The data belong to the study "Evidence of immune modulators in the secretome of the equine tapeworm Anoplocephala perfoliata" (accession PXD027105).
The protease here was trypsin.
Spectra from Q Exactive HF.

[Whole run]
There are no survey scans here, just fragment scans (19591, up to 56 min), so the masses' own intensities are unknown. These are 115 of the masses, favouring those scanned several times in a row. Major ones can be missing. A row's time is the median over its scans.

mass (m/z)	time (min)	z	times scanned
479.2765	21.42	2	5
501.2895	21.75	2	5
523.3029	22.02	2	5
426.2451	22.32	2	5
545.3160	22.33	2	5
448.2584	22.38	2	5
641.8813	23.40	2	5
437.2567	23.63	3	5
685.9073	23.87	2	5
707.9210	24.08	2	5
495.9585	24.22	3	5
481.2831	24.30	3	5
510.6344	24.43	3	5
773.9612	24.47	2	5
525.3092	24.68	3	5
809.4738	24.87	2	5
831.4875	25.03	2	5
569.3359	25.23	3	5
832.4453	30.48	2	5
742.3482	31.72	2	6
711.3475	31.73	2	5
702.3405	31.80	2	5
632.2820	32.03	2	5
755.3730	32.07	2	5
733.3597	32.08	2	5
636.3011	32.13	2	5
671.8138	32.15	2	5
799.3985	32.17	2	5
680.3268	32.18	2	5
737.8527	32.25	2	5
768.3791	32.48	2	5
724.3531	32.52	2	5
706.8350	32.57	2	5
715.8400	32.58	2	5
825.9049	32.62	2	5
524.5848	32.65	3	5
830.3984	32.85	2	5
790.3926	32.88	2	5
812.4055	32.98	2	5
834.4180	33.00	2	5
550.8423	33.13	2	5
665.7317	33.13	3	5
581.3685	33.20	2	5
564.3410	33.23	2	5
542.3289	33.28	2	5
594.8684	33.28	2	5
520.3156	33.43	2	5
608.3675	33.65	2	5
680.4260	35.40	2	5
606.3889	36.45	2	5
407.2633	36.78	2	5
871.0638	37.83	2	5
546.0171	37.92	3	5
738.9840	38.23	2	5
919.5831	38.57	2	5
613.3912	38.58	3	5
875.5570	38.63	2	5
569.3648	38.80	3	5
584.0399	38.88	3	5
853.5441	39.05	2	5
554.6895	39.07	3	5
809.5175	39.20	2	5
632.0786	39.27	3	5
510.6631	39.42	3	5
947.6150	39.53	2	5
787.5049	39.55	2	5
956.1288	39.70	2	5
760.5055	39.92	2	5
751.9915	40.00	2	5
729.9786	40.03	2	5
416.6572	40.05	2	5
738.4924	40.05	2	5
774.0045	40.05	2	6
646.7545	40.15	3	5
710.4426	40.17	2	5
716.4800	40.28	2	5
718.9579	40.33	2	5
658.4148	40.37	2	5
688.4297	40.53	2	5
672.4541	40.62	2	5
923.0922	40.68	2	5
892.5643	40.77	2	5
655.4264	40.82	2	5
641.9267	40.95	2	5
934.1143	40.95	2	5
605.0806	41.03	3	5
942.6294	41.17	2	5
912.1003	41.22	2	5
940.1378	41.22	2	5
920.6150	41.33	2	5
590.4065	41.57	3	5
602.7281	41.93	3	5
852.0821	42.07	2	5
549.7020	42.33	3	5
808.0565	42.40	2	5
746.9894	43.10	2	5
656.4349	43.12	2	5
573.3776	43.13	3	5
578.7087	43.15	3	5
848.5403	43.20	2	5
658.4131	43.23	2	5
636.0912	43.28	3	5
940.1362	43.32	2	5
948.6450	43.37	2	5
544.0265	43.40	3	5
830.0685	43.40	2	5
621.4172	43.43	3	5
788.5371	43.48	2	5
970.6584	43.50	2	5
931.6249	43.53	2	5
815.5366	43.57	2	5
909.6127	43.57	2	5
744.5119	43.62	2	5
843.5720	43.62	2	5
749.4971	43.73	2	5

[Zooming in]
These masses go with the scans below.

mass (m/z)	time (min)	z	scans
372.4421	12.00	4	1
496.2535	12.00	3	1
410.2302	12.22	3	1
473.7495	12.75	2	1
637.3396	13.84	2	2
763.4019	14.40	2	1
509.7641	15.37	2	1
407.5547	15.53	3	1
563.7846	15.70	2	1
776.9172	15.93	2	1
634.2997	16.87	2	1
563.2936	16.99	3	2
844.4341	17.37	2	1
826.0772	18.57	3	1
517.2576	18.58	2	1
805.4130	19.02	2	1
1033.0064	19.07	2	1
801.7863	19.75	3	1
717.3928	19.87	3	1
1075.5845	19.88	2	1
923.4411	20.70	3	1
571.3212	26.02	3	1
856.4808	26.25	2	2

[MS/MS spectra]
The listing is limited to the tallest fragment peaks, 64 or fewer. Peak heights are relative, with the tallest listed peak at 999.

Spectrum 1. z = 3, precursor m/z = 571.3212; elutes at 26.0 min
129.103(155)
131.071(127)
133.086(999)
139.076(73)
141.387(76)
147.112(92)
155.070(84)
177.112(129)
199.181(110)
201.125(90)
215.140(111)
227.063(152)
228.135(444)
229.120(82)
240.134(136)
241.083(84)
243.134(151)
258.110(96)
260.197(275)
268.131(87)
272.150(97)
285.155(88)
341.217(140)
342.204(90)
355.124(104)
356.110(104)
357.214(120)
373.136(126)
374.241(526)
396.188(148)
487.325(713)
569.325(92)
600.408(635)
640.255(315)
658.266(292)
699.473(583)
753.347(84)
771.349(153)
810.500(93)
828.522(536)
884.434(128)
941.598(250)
Putative peptide: EGVQEDILEVLLNLK
Conf.: 99%
Matched peaks: y4+ at 487.325; y5+ at 600.408; y6+ at 699.473; y7+ at 828.522; y3+ at 374.241; int VQ at 228.135; b6-H2O+ at 640.255; b6+ at 658.266; y2+ at 260.197; y8+ at 941.598; y1-H2O+ at 129.103; b7+ at 771.349; int LE at 243.134; b4-H2O+ at 396.188; int LLN at 341.217; b8+ at 884.434; int QED at 373.136; y3-NH3+ at 357.214; int LE-CO at 215.140; int QED-H2O at 355.124; int QE at 258.110; y7-H2O+ at 810.500; y1+ at 147.112; int DI-CO at 201.125; int DIL at 342.204; int GVQ at 285.155; b3-H2O+ at 268.131; b7-H2O+ at 753.347; int DI at 229.120

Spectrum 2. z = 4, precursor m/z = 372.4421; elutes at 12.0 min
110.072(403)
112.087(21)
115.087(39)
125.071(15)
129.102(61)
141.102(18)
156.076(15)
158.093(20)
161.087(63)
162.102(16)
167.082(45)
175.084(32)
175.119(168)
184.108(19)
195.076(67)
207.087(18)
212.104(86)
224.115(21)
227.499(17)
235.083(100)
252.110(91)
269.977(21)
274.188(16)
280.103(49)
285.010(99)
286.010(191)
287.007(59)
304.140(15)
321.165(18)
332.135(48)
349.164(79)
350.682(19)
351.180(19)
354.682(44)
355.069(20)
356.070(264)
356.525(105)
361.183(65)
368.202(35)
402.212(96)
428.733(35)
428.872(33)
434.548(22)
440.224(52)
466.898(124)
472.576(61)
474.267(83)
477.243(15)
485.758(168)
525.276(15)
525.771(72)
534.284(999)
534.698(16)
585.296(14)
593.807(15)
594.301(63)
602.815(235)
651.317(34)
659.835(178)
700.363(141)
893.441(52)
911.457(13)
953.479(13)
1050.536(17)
Putative peptide: APNHPNRPELGER
Conf.: 99%
Matched peaks: y9++ at 534.284; imm H at 110.072; y10++ at 602.815; y11++ at 659.835; y8++ at 485.758; y1+ at 175.119; y6+ at 700.363; y9+++ at 356.525; y10+++ at 402.212; int NH at 252.110; int PN at 212.104; y4+ at 474.267; int PNH at 349.164; y9-NH3++ at 525.771; y3+ at 361.183; y10-NH3++ at 594.301; y12+++ at 472.576; y11+++ at 440.224; y12++++ at 354.682; int PNR at 368.202; y7++ at 428.733; y11-NH3++ at 651.317; int NH-CO at 224.115; imm R-NH3 at 112.087; y1-NH3+ at 158.093; y6++ at 350.682; int PN-CO at 184.108; a2+ at 141.102; y9-NH3+ at 1050.536; y9-H2O++ at 525.276; y8-NH3++ at 477.243; y10-H2O++ at 593.807; y5-H2O+ at 585.296; y8-NH3+ at 953.479

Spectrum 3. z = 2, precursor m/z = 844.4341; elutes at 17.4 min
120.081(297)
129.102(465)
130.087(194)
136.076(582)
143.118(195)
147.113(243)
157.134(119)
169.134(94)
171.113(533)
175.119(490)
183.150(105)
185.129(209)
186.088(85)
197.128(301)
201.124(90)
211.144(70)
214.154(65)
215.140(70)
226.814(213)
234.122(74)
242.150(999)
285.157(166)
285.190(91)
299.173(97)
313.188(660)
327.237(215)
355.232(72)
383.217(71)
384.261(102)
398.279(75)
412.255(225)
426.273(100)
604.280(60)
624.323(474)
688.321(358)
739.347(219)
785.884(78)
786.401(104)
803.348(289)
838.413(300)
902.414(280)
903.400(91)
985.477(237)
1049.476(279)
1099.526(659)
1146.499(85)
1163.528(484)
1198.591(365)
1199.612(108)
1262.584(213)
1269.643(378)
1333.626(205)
Putative peptide: LGAIAVNFVDGTM(ox)AHR
Conf.: 99%
Matched peaks: b3+ at 242.150; int GAIA at 313.188; y10-CH4SO+ at 1099.526; b2+ at 171.113; y1+ at 175.119; y10+ at 1163.528; y6-CH4SO+ at 624.323; y12-CH4SO+ at 1269.643; y11-CH4SO+ at 1198.591; y6+ at 688.321; y8-CH4SO+ at 838.413; imm F at 120.081; y7+ at 803.348; y8+ at 902.414; y9+ at 1049.476; y7-CH4SO+ at 739.347; a4+ at 327.237; y11+ at 1262.584; y12+ at 1333.626; a2+ at 143.118; int AVN at 285.157; b5+ at 426.273; y10-NH3+ at 1146.499; a5+ at 398.279; b4+ at 355.232; y3+ at 383.217; a3+ at 214.154

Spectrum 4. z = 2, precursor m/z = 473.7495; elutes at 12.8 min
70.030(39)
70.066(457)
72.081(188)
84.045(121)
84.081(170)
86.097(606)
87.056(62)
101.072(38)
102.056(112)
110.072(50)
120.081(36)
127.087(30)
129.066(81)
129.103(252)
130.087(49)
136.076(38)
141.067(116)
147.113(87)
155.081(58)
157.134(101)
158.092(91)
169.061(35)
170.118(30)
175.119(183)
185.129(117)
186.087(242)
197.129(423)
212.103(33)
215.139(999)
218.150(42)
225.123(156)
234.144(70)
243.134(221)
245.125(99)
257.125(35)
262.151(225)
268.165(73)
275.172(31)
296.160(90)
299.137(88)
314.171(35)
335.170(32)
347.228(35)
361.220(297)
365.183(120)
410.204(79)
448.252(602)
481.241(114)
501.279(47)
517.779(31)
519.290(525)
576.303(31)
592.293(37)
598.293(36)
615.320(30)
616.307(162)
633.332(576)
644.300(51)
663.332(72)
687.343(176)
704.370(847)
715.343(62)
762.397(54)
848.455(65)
Putative peptide: ELANASVSR
Conf.: 99%
Matched peaks: a2+ at 215.139; y7+ at 704.370; imm L/I at 86.097; y4+ at 448.252; y6+ at 633.332; y5+ at 519.290; y3+ at 361.220; int AN at 186.087; y2+ at 262.151; b2+ at 243.134; imm V at 72.081; y1+ at 175.119; y7-NH3+ at 687.343; y6-NH3+ at 616.307; b2-H2O+ at 225.123; imm E-H2O at 84.045; int LA at 185.129; b5-H2O+ at 481.241; a1+ at 102.056; int LA-CO at 157.134; y2-NH3+ at 245.125; y1-NH3+ at 158.092; b3-H2O+ at 296.160; b4-H2O+ at 410.204; imm N at 87.056; y5-H2O+ at 501.279; b3+ at 314.171; int ANA at 257.125; y6-H2O+ at 615.320

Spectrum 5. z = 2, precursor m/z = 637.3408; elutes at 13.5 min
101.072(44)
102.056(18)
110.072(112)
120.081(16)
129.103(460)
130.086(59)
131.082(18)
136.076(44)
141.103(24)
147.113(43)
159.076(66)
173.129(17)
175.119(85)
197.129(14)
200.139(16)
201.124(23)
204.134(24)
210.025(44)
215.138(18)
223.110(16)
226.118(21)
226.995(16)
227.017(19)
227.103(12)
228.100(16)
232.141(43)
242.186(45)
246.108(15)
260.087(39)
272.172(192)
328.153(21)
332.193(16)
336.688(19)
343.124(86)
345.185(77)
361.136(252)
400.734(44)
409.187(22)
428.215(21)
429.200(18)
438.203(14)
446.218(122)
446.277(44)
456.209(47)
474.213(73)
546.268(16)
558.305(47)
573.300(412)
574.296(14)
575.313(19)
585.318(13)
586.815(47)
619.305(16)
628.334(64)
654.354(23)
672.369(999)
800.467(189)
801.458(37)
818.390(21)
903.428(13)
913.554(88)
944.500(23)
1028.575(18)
Putative peptide: TGSDLKPETIGR
Conf.: 99%
Matched peaks: y6+ at 672.369; b4+ at 361.136; y7+ at 800.467; y8+ at 913.554; b4-H2O+ at 343.124; y1+ at 175.119; b5+ at 474.213; b2+ at 159.076; parent-H2O++ at 628.334; y10++ at 558.305; b5-H2O+ at 456.209; y11++ at 586.815; int LK at 242.186; y4+ at 446.277; y7++ at 400.734; y2+ at 232.141; int GSD at 260.087; y6-H2O+ at 654.354; int PET at 328.153; y5+ at 575.313; y6++ at 336.688; imm E at 102.056; y9+ at 1028.575; int TI at 215.138; a2+ at 131.082; b3-H2O+ at 228.100; b3+ at 246.108; int TI-H2O at 197.129; int PE at 227.103

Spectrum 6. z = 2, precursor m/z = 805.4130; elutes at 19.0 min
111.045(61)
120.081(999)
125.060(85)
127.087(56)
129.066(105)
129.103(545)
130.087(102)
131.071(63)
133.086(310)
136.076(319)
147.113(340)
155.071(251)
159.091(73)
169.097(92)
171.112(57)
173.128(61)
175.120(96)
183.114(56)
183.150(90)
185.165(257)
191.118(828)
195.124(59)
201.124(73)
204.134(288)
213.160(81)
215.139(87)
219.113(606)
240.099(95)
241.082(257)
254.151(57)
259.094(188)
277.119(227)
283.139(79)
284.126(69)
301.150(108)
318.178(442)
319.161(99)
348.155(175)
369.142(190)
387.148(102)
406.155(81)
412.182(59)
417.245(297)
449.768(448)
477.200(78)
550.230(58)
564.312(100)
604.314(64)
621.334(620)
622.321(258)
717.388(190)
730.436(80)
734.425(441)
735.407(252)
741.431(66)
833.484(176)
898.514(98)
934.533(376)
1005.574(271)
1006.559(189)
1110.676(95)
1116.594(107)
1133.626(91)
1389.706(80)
Putative peptide: AFEEQATVIGFVNGK
Conf.: 99%
Matched peaks: imm F at 120.081; a2+ at 191.118; y6+ at 621.334; b2+ at 219.113; y1-H2O+ at 129.103; y3+ at 318.178; y7+ at 734.425; y9+ at 934.533; y1+ at 147.113; y4+ at 417.245; y2+ at 204.134; y10+ at 1005.574; int EE-H2O at 241.082; int VI-CO at 185.165; int FE at 277.119; int EEQ-H2O at 369.142; y7-NH3+ at 717.388; int EE at 259.094; y8+ at 833.484; b3+ at 348.155; y3-NH3+ at 301.150; y11-NH3+ at 1116.594; int EEQ at 387.148; y1-NH3+ at 130.087; y5+ at 564.312; y11+ at 1133.626; int VI at 213.160; b4+ at 477.200; int TV at 201.124; y6-NH3+ at 604.314; int TV-CO at 173.128; int IG at 171.112; int TV-H2O at 183.114

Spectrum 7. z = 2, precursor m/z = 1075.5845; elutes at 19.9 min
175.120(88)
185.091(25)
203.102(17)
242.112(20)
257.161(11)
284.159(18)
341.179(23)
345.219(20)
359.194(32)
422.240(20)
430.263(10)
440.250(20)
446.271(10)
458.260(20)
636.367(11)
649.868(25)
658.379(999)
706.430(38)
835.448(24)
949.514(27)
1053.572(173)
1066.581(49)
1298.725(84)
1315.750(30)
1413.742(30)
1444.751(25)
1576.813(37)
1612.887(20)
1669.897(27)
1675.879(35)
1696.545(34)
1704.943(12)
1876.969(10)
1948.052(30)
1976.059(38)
Putative peptide: TTVGVVYDPIRNELFTAVR
Conf.: 99%
Matched peaks: y11++ at 658.379; y1+ at 175.120; y11-NH3+ at 1298.725; parent-H2O++ at 1066.581; y6+ at 706.430; b18+ at 1976.059; y13-NH3+ at 1576.813; y14-NH3+ at 1675.879; b4+ at 359.194; y11+ at 1315.750; y17+ at 1948.052; y12-NH3+ at 1413.742; y8+ at 949.514; b13+ at 1444.751; b2-H2O+ at 185.091; y11-NH3++ at 649.868; b4-H2O+ at 341.179; b5+ at 458.260; b5-H2O+ at 440.250; y3+ at 345.219; b3-H2O+ at 284.159; b2+ at 203.102; y2-NH3+ at 257.161; b17+ at 1876.969; y4+ at 446.271

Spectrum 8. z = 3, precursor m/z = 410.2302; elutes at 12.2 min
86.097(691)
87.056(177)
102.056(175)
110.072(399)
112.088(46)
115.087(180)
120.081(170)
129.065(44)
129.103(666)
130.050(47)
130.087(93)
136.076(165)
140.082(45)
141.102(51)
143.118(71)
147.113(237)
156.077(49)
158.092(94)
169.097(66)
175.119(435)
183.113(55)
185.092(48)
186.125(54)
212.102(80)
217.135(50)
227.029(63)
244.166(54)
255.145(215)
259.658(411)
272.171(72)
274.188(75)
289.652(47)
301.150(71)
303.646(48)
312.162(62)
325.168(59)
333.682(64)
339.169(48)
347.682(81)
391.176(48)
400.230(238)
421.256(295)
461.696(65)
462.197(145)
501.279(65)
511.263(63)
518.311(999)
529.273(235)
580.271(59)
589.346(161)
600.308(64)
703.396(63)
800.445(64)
Putative peptide: KGKDPNAPFVR
Conf.: 99%
Matched peaks: y4+ at 518.311; y1+ at 175.119; y4++ at 259.658; y3+ at 421.256; imm N at 87.056; imm F at 120.081; y5+ at 589.346; y1-NH3+ at 158.092; b7-NH3++ at 347.682; y2+ at 274.188; int GKD at 301.150; b2-NH3+ at 169.097; y4-NH3+ at 501.279; y7+ at 800.445; y6+ at 703.396; b6-NH3++ at 312.162; b2+ at 186.125; imm R-NH3 at 112.088

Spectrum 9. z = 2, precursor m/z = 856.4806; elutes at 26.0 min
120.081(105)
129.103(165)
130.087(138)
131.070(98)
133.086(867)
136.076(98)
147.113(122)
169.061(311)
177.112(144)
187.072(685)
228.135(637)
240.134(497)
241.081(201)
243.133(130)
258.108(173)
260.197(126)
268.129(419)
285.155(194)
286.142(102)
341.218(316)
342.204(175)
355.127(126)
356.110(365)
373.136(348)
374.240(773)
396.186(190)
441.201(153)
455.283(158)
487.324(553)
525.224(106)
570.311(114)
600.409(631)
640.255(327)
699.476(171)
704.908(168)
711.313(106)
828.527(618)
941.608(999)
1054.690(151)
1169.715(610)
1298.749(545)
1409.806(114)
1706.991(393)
The same neutral mass as scan 1, in a different charge state and at about the same time. The peaks in common include that scan's y1+, y2+, y3+, y4+, y5+, y6+, y7+ and y8+.
Putative peptide: EGVQEDILEVLLNLK
Conf.: 99%
Matched peaks: y8+ at 941.608; y3+ at 374.240; b2+ at 187.072; int VQ at 228.135; y5+ at 600.409; y7+ at 828.527; y10+ at 1169.715; y4+ at 487.324; y11+ at 1298.749; b3-H2O+ at 268.129; int QED at 373.136; b6-H2O+ at 640.255; int LLN at 341.218; b2-H2O+ at 169.061; int GVQ at 285.155; b4-H2O+ at 396.186; int DIL at 342.204; int QE at 258.108; y6+ at 699.476; y12-H2O++ at 704.908; y1-H2O+ at 129.103; y9+ at 1054.690; y1-NH3+ at 130.087; int LE at 243.133; y2+ at 260.197; int QED-H2O at 355.127; y1+ at 147.113; y12-NH3+ at 1409.806; b5-H2O+ at 525.224; b3+ at 286.142

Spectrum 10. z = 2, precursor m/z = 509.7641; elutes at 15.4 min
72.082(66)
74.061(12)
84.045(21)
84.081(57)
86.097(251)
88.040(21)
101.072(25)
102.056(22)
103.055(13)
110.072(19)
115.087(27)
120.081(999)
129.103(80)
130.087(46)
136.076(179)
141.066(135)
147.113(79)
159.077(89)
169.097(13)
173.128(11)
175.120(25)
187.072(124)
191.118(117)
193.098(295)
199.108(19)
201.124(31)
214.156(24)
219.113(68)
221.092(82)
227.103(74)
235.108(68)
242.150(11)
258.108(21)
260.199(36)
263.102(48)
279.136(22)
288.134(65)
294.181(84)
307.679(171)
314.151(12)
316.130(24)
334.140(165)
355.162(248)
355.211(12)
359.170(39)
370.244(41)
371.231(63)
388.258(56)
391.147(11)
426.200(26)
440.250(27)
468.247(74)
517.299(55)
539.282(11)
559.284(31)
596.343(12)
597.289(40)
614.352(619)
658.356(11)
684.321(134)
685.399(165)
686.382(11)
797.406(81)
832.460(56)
Putative peptide: ADFAPEQLK
Conf.: 99%
Matched peaks: imm F at 120.081; y5+ at 614.352; imm L/I at 86.097; int PEQ at 355.162; y5++ at 307.679; b3+ at 334.140; b2+ at 187.072; int FA-CO at 191.118; a2+ at 159.077; y1-H2O+ at 129.103; y1+ at 147.113; int PE at 227.103; int PEQL at 468.247; int DF-CO at 235.108; int FA at 219.113; y3-NH3+ at 371.231; imm K-NH3 at 84.081; y3+ at 388.258; y7+ at 832.460; y4+ at 517.299; int DF at 263.102; y1-NH3+ at 130.087; y3-H2O+ at 370.244; y2+ at 260.199; int APEQ at 426.200; imm Q at 101.072; b3-H2O+ at 316.130; int QL-CO at 214.156; imm E at 102.056; imm E-H2O at 84.045; imm D at 88.040; int EQ at 258.108; int PE-CO at 199.108; int AP at 169.097; y5-H2O+ at 596.343; int QL at 242.150

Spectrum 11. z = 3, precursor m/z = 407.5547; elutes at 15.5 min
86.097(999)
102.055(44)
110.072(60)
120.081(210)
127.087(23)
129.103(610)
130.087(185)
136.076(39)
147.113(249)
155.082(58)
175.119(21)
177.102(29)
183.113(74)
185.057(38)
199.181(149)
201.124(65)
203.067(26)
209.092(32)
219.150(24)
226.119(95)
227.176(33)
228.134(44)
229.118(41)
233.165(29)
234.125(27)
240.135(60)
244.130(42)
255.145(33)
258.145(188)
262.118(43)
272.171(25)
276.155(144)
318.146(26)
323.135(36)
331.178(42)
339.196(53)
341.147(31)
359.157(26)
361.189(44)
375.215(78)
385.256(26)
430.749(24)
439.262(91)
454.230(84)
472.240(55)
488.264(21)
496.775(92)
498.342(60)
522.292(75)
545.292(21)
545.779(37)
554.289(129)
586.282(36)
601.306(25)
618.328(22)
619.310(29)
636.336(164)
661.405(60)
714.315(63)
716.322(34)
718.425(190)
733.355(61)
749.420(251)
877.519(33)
Putative peptide: LDDKLNFVEK
Conf.: 99%
Matched peaks: imm L/I at 86.097; y1-H2O+ at 129.103; y6+ at 749.420; y1+ at 147.113; imm F at 120.081; y2-H2O+ at 258.145; y1-NH3+ at 130.087; y5+ at 636.336; y2+ at 276.155; y9++ at 554.289; y8++ at 496.775; y7++ at 439.262; b4-H2O+ at 454.230; y6++ at 375.215; y4+ at 522.292; a2+ at 201.124; b4+ at 472.240; imm E at 102.055; int NFV at 361.189; int LN at 228.134; int NF at 262.118; int DK at 244.130; b2+ at 229.118; y9-NH3++ at 545.779; y7+ at 877.519; y5-NH3+ at 619.310; int NF-CO at 234.125; int DDK at 359.157; y7-NH3++ at 430.749; y5-H2O+ at 618.328; y8-NH3++ at 488.264

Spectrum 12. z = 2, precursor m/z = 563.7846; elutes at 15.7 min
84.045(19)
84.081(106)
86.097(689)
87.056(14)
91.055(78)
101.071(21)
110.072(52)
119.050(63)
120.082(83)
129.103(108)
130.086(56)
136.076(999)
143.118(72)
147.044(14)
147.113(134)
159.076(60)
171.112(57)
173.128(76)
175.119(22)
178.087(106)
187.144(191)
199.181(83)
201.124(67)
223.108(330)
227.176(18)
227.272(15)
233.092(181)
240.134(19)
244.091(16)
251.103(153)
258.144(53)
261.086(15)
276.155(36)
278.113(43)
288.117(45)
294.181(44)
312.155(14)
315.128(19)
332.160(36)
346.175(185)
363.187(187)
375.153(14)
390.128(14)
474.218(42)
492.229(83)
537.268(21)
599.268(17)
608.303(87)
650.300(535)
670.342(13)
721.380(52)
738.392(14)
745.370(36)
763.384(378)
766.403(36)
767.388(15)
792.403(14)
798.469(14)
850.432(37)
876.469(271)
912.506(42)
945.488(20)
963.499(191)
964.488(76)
Putative peptide: YSLLSAESEK
Conf.: 99%
Matched peaks: imm Y at 136.076; imm L/I at 86.097; y6+ at 650.300; y7+ at 763.384; a2+ at 223.108; y8+ at 876.469; y9+ at 963.499; y3+ at 363.187; b3-H2O+ at 346.175; b2-H2O+ at 233.092; b2+ at 251.103; y1+ at 147.113; y1-H2O+ at 129.103; imm K-NH3 at 84.081; y4+ at 492.229; int LL-CO at 199.181; int SL-CO at 173.128; int SL at 201.124; int SA at 159.076; y1-NH3+ at 130.086; y2-H2O+ at 258.144; int SAE at 288.117; y4-H2O+ at 474.218; y7-H2O+ at 745.370; y2+ at 276.155; y9-H2O+ at 945.488; imm E-H2O at 84.045; int LL at 227.176; int SAES at 375.153

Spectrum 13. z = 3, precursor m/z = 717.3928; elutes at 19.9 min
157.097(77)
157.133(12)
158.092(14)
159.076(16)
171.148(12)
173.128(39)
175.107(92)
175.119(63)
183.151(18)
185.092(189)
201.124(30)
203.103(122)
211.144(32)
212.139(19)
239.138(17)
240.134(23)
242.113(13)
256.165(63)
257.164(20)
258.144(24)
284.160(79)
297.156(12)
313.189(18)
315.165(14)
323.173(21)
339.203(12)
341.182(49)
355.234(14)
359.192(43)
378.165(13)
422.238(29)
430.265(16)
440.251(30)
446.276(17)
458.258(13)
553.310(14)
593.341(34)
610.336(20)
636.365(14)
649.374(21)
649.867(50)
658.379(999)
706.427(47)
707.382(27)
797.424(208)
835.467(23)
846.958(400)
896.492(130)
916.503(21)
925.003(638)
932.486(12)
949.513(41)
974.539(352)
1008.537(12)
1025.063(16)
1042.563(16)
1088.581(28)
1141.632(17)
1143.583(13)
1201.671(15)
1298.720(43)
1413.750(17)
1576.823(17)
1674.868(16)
Same neutral mass as scan 7, at another charge and at about the same time. Shared peaks include that scan's b2+, b4+, b5+, y1+, y4+, y6+, y8+ and y11++.
Putative peptide: TTVGVVYDPIRNELFTAVR
Conf.: 99%
Matched peaks: y11++ at 658.379; y16++ at 925.003; y14++ at 846.958; y17++ at 974.539; y13++ at 797.424; b2-H2O+ at 185.092; y15++ at 896.492; b2+ at 203.103; a2+ at 175.107; b3-H2O+ at 284.160; int VG at 157.097; int VGV at 256.165; y1+ at 175.119; y11-NH3++ at 649.867; b4-H2O+ at 341.182; y6+ at 706.427; y11-NH3+ at 1298.720; b4+ at 359.192; y8+ at 949.513; int TV-CO at 173.128; y5+ at 593.341; int PI at 211.144; int TV at 201.124; b5-H2O+ at 440.251; y9-NH3+ at 1088.581; y12-NH3++ at 707.382; int TVG at 258.144; int TVG-H2O at 240.134; y7+ at 835.467; y11-H2O++ at 649.374; y2-NH3+ at 257.164; int PIRNE at 610.336; int PI-CO at 183.151; y13-NH3+ at 1576.823; y12-NH3+ at 1413.750; y4+ at 446.276; y18++ at 1025.063; a5+ at 430.265; int VGVV at 355.234; y1-NH3+ at 158.092; y9++ at 553.310; b5+ at 458.258; int VYD at 378.165

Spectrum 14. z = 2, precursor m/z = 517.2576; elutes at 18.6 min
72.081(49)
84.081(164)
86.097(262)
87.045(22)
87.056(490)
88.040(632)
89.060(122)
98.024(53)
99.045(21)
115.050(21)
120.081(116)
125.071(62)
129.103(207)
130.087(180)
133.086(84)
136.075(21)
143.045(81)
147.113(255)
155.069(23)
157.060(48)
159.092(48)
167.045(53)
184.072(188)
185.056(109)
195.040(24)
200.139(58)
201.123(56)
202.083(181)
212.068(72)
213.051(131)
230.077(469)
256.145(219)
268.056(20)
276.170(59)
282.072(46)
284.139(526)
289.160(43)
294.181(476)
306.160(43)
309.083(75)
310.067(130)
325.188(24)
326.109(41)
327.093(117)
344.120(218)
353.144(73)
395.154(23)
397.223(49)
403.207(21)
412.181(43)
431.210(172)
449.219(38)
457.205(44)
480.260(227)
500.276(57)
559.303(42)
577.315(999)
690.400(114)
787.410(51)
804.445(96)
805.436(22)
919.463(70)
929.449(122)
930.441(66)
Putative peptide: NDNLPWFK
Conf.: 99%
Matched peaks: y4+ at 577.315; imm D at 88.040; int PW at 284.139; a1+ at 87.056; y2+ at 294.181; b2+ at 230.077; imm L/I at 86.097; y1+ at 147.113; y3+ at 480.260; int PW-CO at 256.145; b3+ at 344.120; y1-H2O+ at 129.103; a2+ at 202.083; y1-NH3+ at 130.087; int PWF at 431.210; imm K-NH3 at 84.081; b2-NH3+ at 213.051; b3-NH3+ at 327.093; imm F at 120.081; y5+ at 690.400; y6+ at 804.445; b2-H2O+ at 212.068; y7+ at 919.463; y2-H2O+ at 276.170; y6-NH3+ at 787.410; int LPW at 397.223; imm W at 159.092; b4+ at 457.205; y4++ at 289.160; y4-H2O+ at 559.303; b3-H2O+ at 326.109; int NLP at 325.188

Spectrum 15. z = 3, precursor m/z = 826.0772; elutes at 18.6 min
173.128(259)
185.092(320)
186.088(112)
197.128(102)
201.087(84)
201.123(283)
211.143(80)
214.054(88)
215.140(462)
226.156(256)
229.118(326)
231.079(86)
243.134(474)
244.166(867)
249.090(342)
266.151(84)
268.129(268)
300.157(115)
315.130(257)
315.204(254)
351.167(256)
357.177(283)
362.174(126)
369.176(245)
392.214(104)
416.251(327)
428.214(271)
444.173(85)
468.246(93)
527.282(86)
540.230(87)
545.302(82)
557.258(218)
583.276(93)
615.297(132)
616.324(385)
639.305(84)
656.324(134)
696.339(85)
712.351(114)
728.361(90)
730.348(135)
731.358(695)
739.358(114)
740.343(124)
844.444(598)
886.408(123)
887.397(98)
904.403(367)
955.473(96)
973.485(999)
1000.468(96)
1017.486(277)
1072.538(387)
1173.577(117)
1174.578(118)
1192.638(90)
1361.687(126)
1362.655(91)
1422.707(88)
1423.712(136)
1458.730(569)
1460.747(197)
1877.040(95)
Putative peptide: IQ(deam)EAEVTMIPSTTVELDAETAPK isolated at M+2
Conf.: 90%
Matched peaks: y9+ at 973.485; y2+ at 244.166; y7+ at 731.358; y8+ at 844.444; y14+ at 1458.730; b2+ at 243.134; a2+ at 215.140; y4+ at 416.251; int EV at 229.118; int PS at 185.092; int VT at 201.123; y7-H2O++ at 357.177; int VT-CO at 173.128; y2-H2O+ at 226.156; y3+ at 315.204; int PSTTVE at 615.297; y13+ at 1361.687; y6-NH3++ at 300.157; y9-H2O+ at 955.473; y5-H2O+ at 527.282; int EA at 201.087; int IP at 211.143

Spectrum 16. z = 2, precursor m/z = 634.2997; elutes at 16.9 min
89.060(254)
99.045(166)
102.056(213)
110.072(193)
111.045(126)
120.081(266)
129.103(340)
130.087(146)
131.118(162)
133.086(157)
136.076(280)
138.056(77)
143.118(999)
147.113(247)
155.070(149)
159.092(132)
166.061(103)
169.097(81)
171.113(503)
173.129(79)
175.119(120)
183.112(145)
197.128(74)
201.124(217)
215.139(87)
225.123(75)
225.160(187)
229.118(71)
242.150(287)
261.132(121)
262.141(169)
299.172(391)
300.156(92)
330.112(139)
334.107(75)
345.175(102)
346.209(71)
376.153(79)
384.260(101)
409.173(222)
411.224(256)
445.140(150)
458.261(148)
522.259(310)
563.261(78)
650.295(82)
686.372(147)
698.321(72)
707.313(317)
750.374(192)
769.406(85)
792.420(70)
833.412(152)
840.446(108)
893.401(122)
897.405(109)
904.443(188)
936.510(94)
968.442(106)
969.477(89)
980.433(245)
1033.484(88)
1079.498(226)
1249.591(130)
Putative peptide: GLEAM(ox)DILM(ox)DK
Conf.: 99%
Matched peaks: a2+ at 143.118; b2+ at 171.113; y1-H2O+ at 129.103; y4+ at 522.259; y1+ at 147.113; y3+ at 409.173; imm E at 102.056; y6+ at 750.374; y8-CH4SO+ at 904.443; y2+ at 262.141; y7-CH4SO+ at 833.412; y4-CH4SO+ at 458.261; y6-CH4SO+ at 686.372; y1-NH3+ at 130.087; y7+ at 897.405; y8+ at 968.442; y3-CH4SO+ at 345.175; b3+ at 300.156; y9-CH4SO+ at 1033.484; int M(ox)DI at 376.153; int AM(ox)D at 334.107

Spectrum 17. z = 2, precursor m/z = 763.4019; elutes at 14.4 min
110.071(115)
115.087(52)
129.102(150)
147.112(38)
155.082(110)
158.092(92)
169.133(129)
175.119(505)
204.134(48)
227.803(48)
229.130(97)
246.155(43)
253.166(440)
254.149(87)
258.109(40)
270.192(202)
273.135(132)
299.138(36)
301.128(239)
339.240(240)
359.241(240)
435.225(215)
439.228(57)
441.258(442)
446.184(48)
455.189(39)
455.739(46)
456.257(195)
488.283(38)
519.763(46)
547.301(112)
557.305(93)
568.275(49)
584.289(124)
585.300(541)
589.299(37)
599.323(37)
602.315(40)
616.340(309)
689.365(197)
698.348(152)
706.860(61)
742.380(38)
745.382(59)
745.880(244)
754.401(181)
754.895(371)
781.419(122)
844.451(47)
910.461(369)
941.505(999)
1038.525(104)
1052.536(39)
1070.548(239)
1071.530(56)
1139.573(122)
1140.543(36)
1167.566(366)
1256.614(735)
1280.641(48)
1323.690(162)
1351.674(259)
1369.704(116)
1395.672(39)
Putative peptide: IRGEEPVEQELAR
Conf.: 99%
Matched peaks: y8+ at 941.505; y11+ at 1256.614; b5+ at 585.300; y1+ at 175.119; b2-NH3+ at 253.166; parent-NH3++ at 754.895; b8+ at 910.461; b10+ at 1167.566; y5+ at 616.340; b12+ at 1351.674; y3+ at 359.241; y9+ at 1070.548; b2+ at 270.192; b4+ at 456.257; parent-H2O++ at 754.401; a12+ at 1323.690; y12-NH3++ at 698.348; b10++ at 584.289; a10+ at 1139.573; b7+ at 781.419; b9+ at 1038.525; y2-NH3+ at 229.130; a5+ at 557.305; y1-NH3+ at 158.092; y12++ at 706.860; y6+ at 745.382; b4-NH3+ at 439.228; b5-NH3+ at 568.275; b11+ at 1280.641; y7+ at 844.451; b8++ at 455.739; b9++ at 519.763; y2+ at 246.155; int EQ at 258.109; y12-NH3+ at 1395.672; y9-H2O+ at 1052.536; y4+ at 488.283

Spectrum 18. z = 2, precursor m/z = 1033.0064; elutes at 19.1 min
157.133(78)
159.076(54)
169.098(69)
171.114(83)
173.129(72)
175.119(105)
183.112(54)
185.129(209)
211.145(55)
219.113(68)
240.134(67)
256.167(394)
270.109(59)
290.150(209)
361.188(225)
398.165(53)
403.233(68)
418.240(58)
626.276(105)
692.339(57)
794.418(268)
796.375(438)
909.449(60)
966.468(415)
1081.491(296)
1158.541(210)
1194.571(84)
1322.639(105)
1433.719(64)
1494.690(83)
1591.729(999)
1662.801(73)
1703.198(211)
Putative peptide: AIAFAPGDQLDGDYVNAATR
Conf.: 99%
Matched peaks: y15+ at 1591.729; y15++ at 796.375; y9+ at 966.468; b3+ at 256.167; y10+ at 1081.491; y7+ at 794.418; int AFA at 290.150; b2+ at 185.129; int PGDQLD at 626.276; y12+ at 1322.639; y1+ at 175.119; y11+ at 1194.571; y14+ at 1494.690; a2+ at 157.133; y16+ at 1662.801; int AP at 169.098; b4+ at 403.233; int AF at 219.113; y8+ at 909.449; int PGD at 270.109; y4+ at 418.240

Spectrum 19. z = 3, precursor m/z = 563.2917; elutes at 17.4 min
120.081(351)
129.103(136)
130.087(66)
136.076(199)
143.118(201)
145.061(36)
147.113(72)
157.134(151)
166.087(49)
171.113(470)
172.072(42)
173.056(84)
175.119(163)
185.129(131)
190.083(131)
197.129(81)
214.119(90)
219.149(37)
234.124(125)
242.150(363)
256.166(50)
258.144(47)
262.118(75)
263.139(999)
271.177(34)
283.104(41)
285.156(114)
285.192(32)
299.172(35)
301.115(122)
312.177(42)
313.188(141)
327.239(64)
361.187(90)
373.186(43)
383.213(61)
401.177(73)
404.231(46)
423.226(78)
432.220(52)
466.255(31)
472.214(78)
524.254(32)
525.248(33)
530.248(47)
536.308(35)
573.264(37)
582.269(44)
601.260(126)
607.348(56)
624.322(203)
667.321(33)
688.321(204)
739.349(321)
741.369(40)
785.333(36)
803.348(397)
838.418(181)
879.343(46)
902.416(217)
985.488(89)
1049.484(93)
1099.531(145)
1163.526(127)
The same neutral mass as scan 3, in a different charge state and at about the same time. Recurring here: scan 3's b3+, y1+, y3+, y6+, y7+, y8+, y9+ and y10+.
Putative peptide: LGAIAVNFVDGTM(ox)AHR
Conf.: 99%
Matched peaks: b2+ at 171.113; y7+ at 803.348; b3+ at 242.150; imm F at 120.081; y7-CH4SO+ at 739.349; y8+ at 902.416; y6+ at 688.321; y6-CH4SO+ at 624.322; a2+ at 143.118; y8-CH4SO+ at 838.418; y1+ at 175.119; y10-CH4SO+ at 1099.531; int GAIA at 313.188; y10+ at 1163.526; int AVN at 285.156; y9+ at 1049.484; int VNF at 361.187; y9-CH4SO+ at 985.488; y3+ at 383.213; int AIA at 256.166; y4+ at 530.248; y10++ at 582.269; y2+ at 312.177; y10-H2O++ at 573.264; y7-H2O+ at 785.333; y12++ at 667.321; y9++ at 525.248; y4-CH4SO+ at 466.255

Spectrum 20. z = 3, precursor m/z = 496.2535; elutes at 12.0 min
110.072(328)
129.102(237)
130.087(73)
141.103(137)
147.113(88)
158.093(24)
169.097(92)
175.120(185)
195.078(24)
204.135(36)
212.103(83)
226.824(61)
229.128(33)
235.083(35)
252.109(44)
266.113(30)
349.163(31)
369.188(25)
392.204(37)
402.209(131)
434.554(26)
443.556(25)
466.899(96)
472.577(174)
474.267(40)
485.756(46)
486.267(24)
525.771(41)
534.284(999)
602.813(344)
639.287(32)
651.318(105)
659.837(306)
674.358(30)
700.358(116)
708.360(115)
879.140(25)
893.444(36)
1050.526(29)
The same neutral mass as scan 2, at another charge and at about the same time. Shared peaks include that scan's y4+, y6+, y8++, y9++, y10++, y10+++, y11++ and y12+++.
Putative peptide: APNHPNRPELGER
Conf.: 99%
Matched peaks: y9++ at 534.284; y10++ at 602.813; imm H at 110.072; y11++ at 659.837; y1+ at 175.120; y12+++ at 472.577; a2+ at 141.103; y10+++ at 402.209; y6+ at 700.358; y12++ at 708.360; y11-NH3++ at 651.318; b2+ at 169.097; int PN at 212.103; y8++ at 485.756; int NH at 252.109; y9-NH3++ at 525.771; y4+ at 474.267; int PNH at 349.163; b3-NH3+ at 266.113; y9-NH3+ at 1050.526; y1-NH3+ at 158.093

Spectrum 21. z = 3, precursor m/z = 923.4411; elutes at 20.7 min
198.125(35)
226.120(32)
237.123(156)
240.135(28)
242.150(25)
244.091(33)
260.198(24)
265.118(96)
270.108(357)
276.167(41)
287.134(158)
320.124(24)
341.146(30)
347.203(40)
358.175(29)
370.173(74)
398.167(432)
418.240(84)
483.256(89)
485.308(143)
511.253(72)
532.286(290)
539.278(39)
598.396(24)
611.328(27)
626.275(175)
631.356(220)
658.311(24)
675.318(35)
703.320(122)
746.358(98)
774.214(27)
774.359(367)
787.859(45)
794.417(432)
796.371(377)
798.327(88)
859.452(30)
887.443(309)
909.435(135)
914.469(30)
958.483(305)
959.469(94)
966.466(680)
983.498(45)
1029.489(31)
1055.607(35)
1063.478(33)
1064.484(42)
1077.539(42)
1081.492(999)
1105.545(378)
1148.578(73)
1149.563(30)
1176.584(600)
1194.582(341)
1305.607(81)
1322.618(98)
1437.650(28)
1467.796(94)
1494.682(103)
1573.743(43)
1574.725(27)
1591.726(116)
Putative peptide: FDGFVHAIAFAPGDQLDGDYVNAATR isolated at M+1
Conf.: 99%
Matched peaks: y10+ at 1081.492; y9+ at 966.466; b11+ at 1176.584; int PGDQ at 398.167; y7+ at 794.417; b10+ at 1105.545; y15++ at 796.371; b7+ at 774.359; int PGD at 270.108; y11+ at 1194.582; b8+ at 887.443; b9+ at 958.483; y5+ at 532.286; y6+ at 631.356; int PGDQLD at 626.275; y8+ at 909.435; b6+ at 703.320; y15+ at 1591.726; y14+ at 1494.682; a7+ at 746.358; y12+ at 1322.618; y4+ at 418.240; y12-NH3+ at 1305.607; int PGDQL at 511.253; y15-NH3++ at 787.859; b15+ at 1573.743; y10-H2O+ M+1 at 1064.484; y2+ at 276.167; y3+ at 347.203; y10-H2O+ at 1063.478; int DQ at 244.091; int APG at 226.120; a8+ at 859.452; int APGD at 341.146; int NAAT at 358.175; y13+ at 1437.650; y15-NH3+ at 1574.725; int QL at 242.150; b3+ at 320.124

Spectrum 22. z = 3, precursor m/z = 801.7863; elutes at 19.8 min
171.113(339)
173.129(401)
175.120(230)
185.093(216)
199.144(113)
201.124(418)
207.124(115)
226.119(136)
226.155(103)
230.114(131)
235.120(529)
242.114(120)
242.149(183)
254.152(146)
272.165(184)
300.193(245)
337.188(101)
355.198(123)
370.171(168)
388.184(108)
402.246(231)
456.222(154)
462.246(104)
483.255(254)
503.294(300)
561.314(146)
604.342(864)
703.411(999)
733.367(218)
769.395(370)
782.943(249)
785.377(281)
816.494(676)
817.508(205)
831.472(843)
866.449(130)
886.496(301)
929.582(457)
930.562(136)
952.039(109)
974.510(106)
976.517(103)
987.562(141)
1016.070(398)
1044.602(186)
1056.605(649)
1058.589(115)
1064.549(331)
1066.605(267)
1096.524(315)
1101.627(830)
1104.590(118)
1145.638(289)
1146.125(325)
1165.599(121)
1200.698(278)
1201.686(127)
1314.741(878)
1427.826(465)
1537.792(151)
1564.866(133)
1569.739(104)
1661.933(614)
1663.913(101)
Putative peptide: IGTTGAIQPHINVGDILVTTGAVR
Conf.: 98%
Matched peaks: y7+ at 703.411; y13+ at 1314.741; y6+ at 604.342; y16++ at 831.472; y11+ at 1101.627; y8+ at 816.494; y16+ at 1661.933; int PH at 235.120; y14+ at 1427.826; y9+ at 929.582; int VT at 201.124; int VT-CO at 173.129; y20++ at 1016.070; b2+ at 171.113; y17-H2O++ at 886.496; y5+ at 503.294; y23++ at 1145.638; y12+ at 1200.698; y21++ at 1066.605; b6-H2O+ at 483.255; y15++ at 782.943; y4+ at 402.246; y1+ at 175.120; y10+ at 1044.602; int IQ at 242.149; b3-H2O+ at 254.152; int PHINV at 561.314; y19++ at 987.562; int QP at 226.119; y15+ at 1564.866; int TGA at 230.114; b4-H2O+ at 355.198; int PH-CO at 207.124; y18++ at 952.039; int PHIN at 462.246; b10+ at 976.517

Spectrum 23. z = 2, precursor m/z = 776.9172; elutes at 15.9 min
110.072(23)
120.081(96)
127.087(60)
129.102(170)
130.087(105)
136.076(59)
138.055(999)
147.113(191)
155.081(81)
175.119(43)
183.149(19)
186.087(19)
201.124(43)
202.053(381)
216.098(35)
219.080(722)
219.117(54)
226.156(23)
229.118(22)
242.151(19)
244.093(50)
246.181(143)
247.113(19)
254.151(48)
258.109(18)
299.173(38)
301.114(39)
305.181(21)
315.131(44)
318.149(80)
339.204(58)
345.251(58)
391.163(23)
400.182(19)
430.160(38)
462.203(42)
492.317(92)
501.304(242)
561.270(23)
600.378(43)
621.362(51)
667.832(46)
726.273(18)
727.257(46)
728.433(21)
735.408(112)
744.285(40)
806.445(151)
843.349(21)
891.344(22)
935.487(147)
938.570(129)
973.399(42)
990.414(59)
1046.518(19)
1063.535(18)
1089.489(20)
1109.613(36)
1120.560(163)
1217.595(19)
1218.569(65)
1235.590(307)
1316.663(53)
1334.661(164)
Putative peptide: VENTGNPIQVPVGTK
Conf.: 90%
Matched peaks: y5+ at 501.304; y1+ at 147.113; y1-H2O+ at 129.102; y9+ at 938.570; y1-NH3+ at 130.087; a2+ at 201.124; y6+ at 600.378; b2+ at 229.118; y3+ at 305.181; y7+ at 728.433

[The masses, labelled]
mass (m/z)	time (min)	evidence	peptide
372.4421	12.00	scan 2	APNHPNRPELGER
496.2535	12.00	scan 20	APNHPNRPELGER
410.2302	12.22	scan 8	KGKDPNAPFVR
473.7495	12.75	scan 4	ELANASVSR
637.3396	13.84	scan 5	TGSDLKPETIGR
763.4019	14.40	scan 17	IRGEEPVEQELAR
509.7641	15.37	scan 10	ADFAPEQLK
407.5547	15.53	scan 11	LDDKLNFVEK
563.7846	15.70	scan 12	YSLLSAESEK
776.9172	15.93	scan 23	VENTGNPIQVPVGTK
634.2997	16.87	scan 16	GLEAM(ox)DILM(ox)DK
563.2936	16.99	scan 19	LGAIAVNFVDGTM(ox)AHR
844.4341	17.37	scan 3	LGAIAVNFVDGTM(ox)AHR
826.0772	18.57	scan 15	IQ(deam)EAEVTMIPSTTVELDAETAPK isolated at M+2
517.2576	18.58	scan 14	NDNLPWFK
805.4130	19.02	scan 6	AFEEQATVIGFVNGK
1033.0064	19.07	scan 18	AIAFAPGDQLDGDYVNAATR
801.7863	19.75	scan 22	IGTTGAIQPHINVGDILVTTGAVR
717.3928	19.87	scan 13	TTVGVVYDPIRNELFTAVR
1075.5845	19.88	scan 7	TTVGVVYDPIRNELFTAVR
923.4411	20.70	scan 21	FDGFVHAIAFAPGDQLDGDYVNAATR isolated at M+1
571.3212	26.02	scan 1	EGVQEDILEVLLNLK
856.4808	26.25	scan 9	EGVQEDILEVLLNLK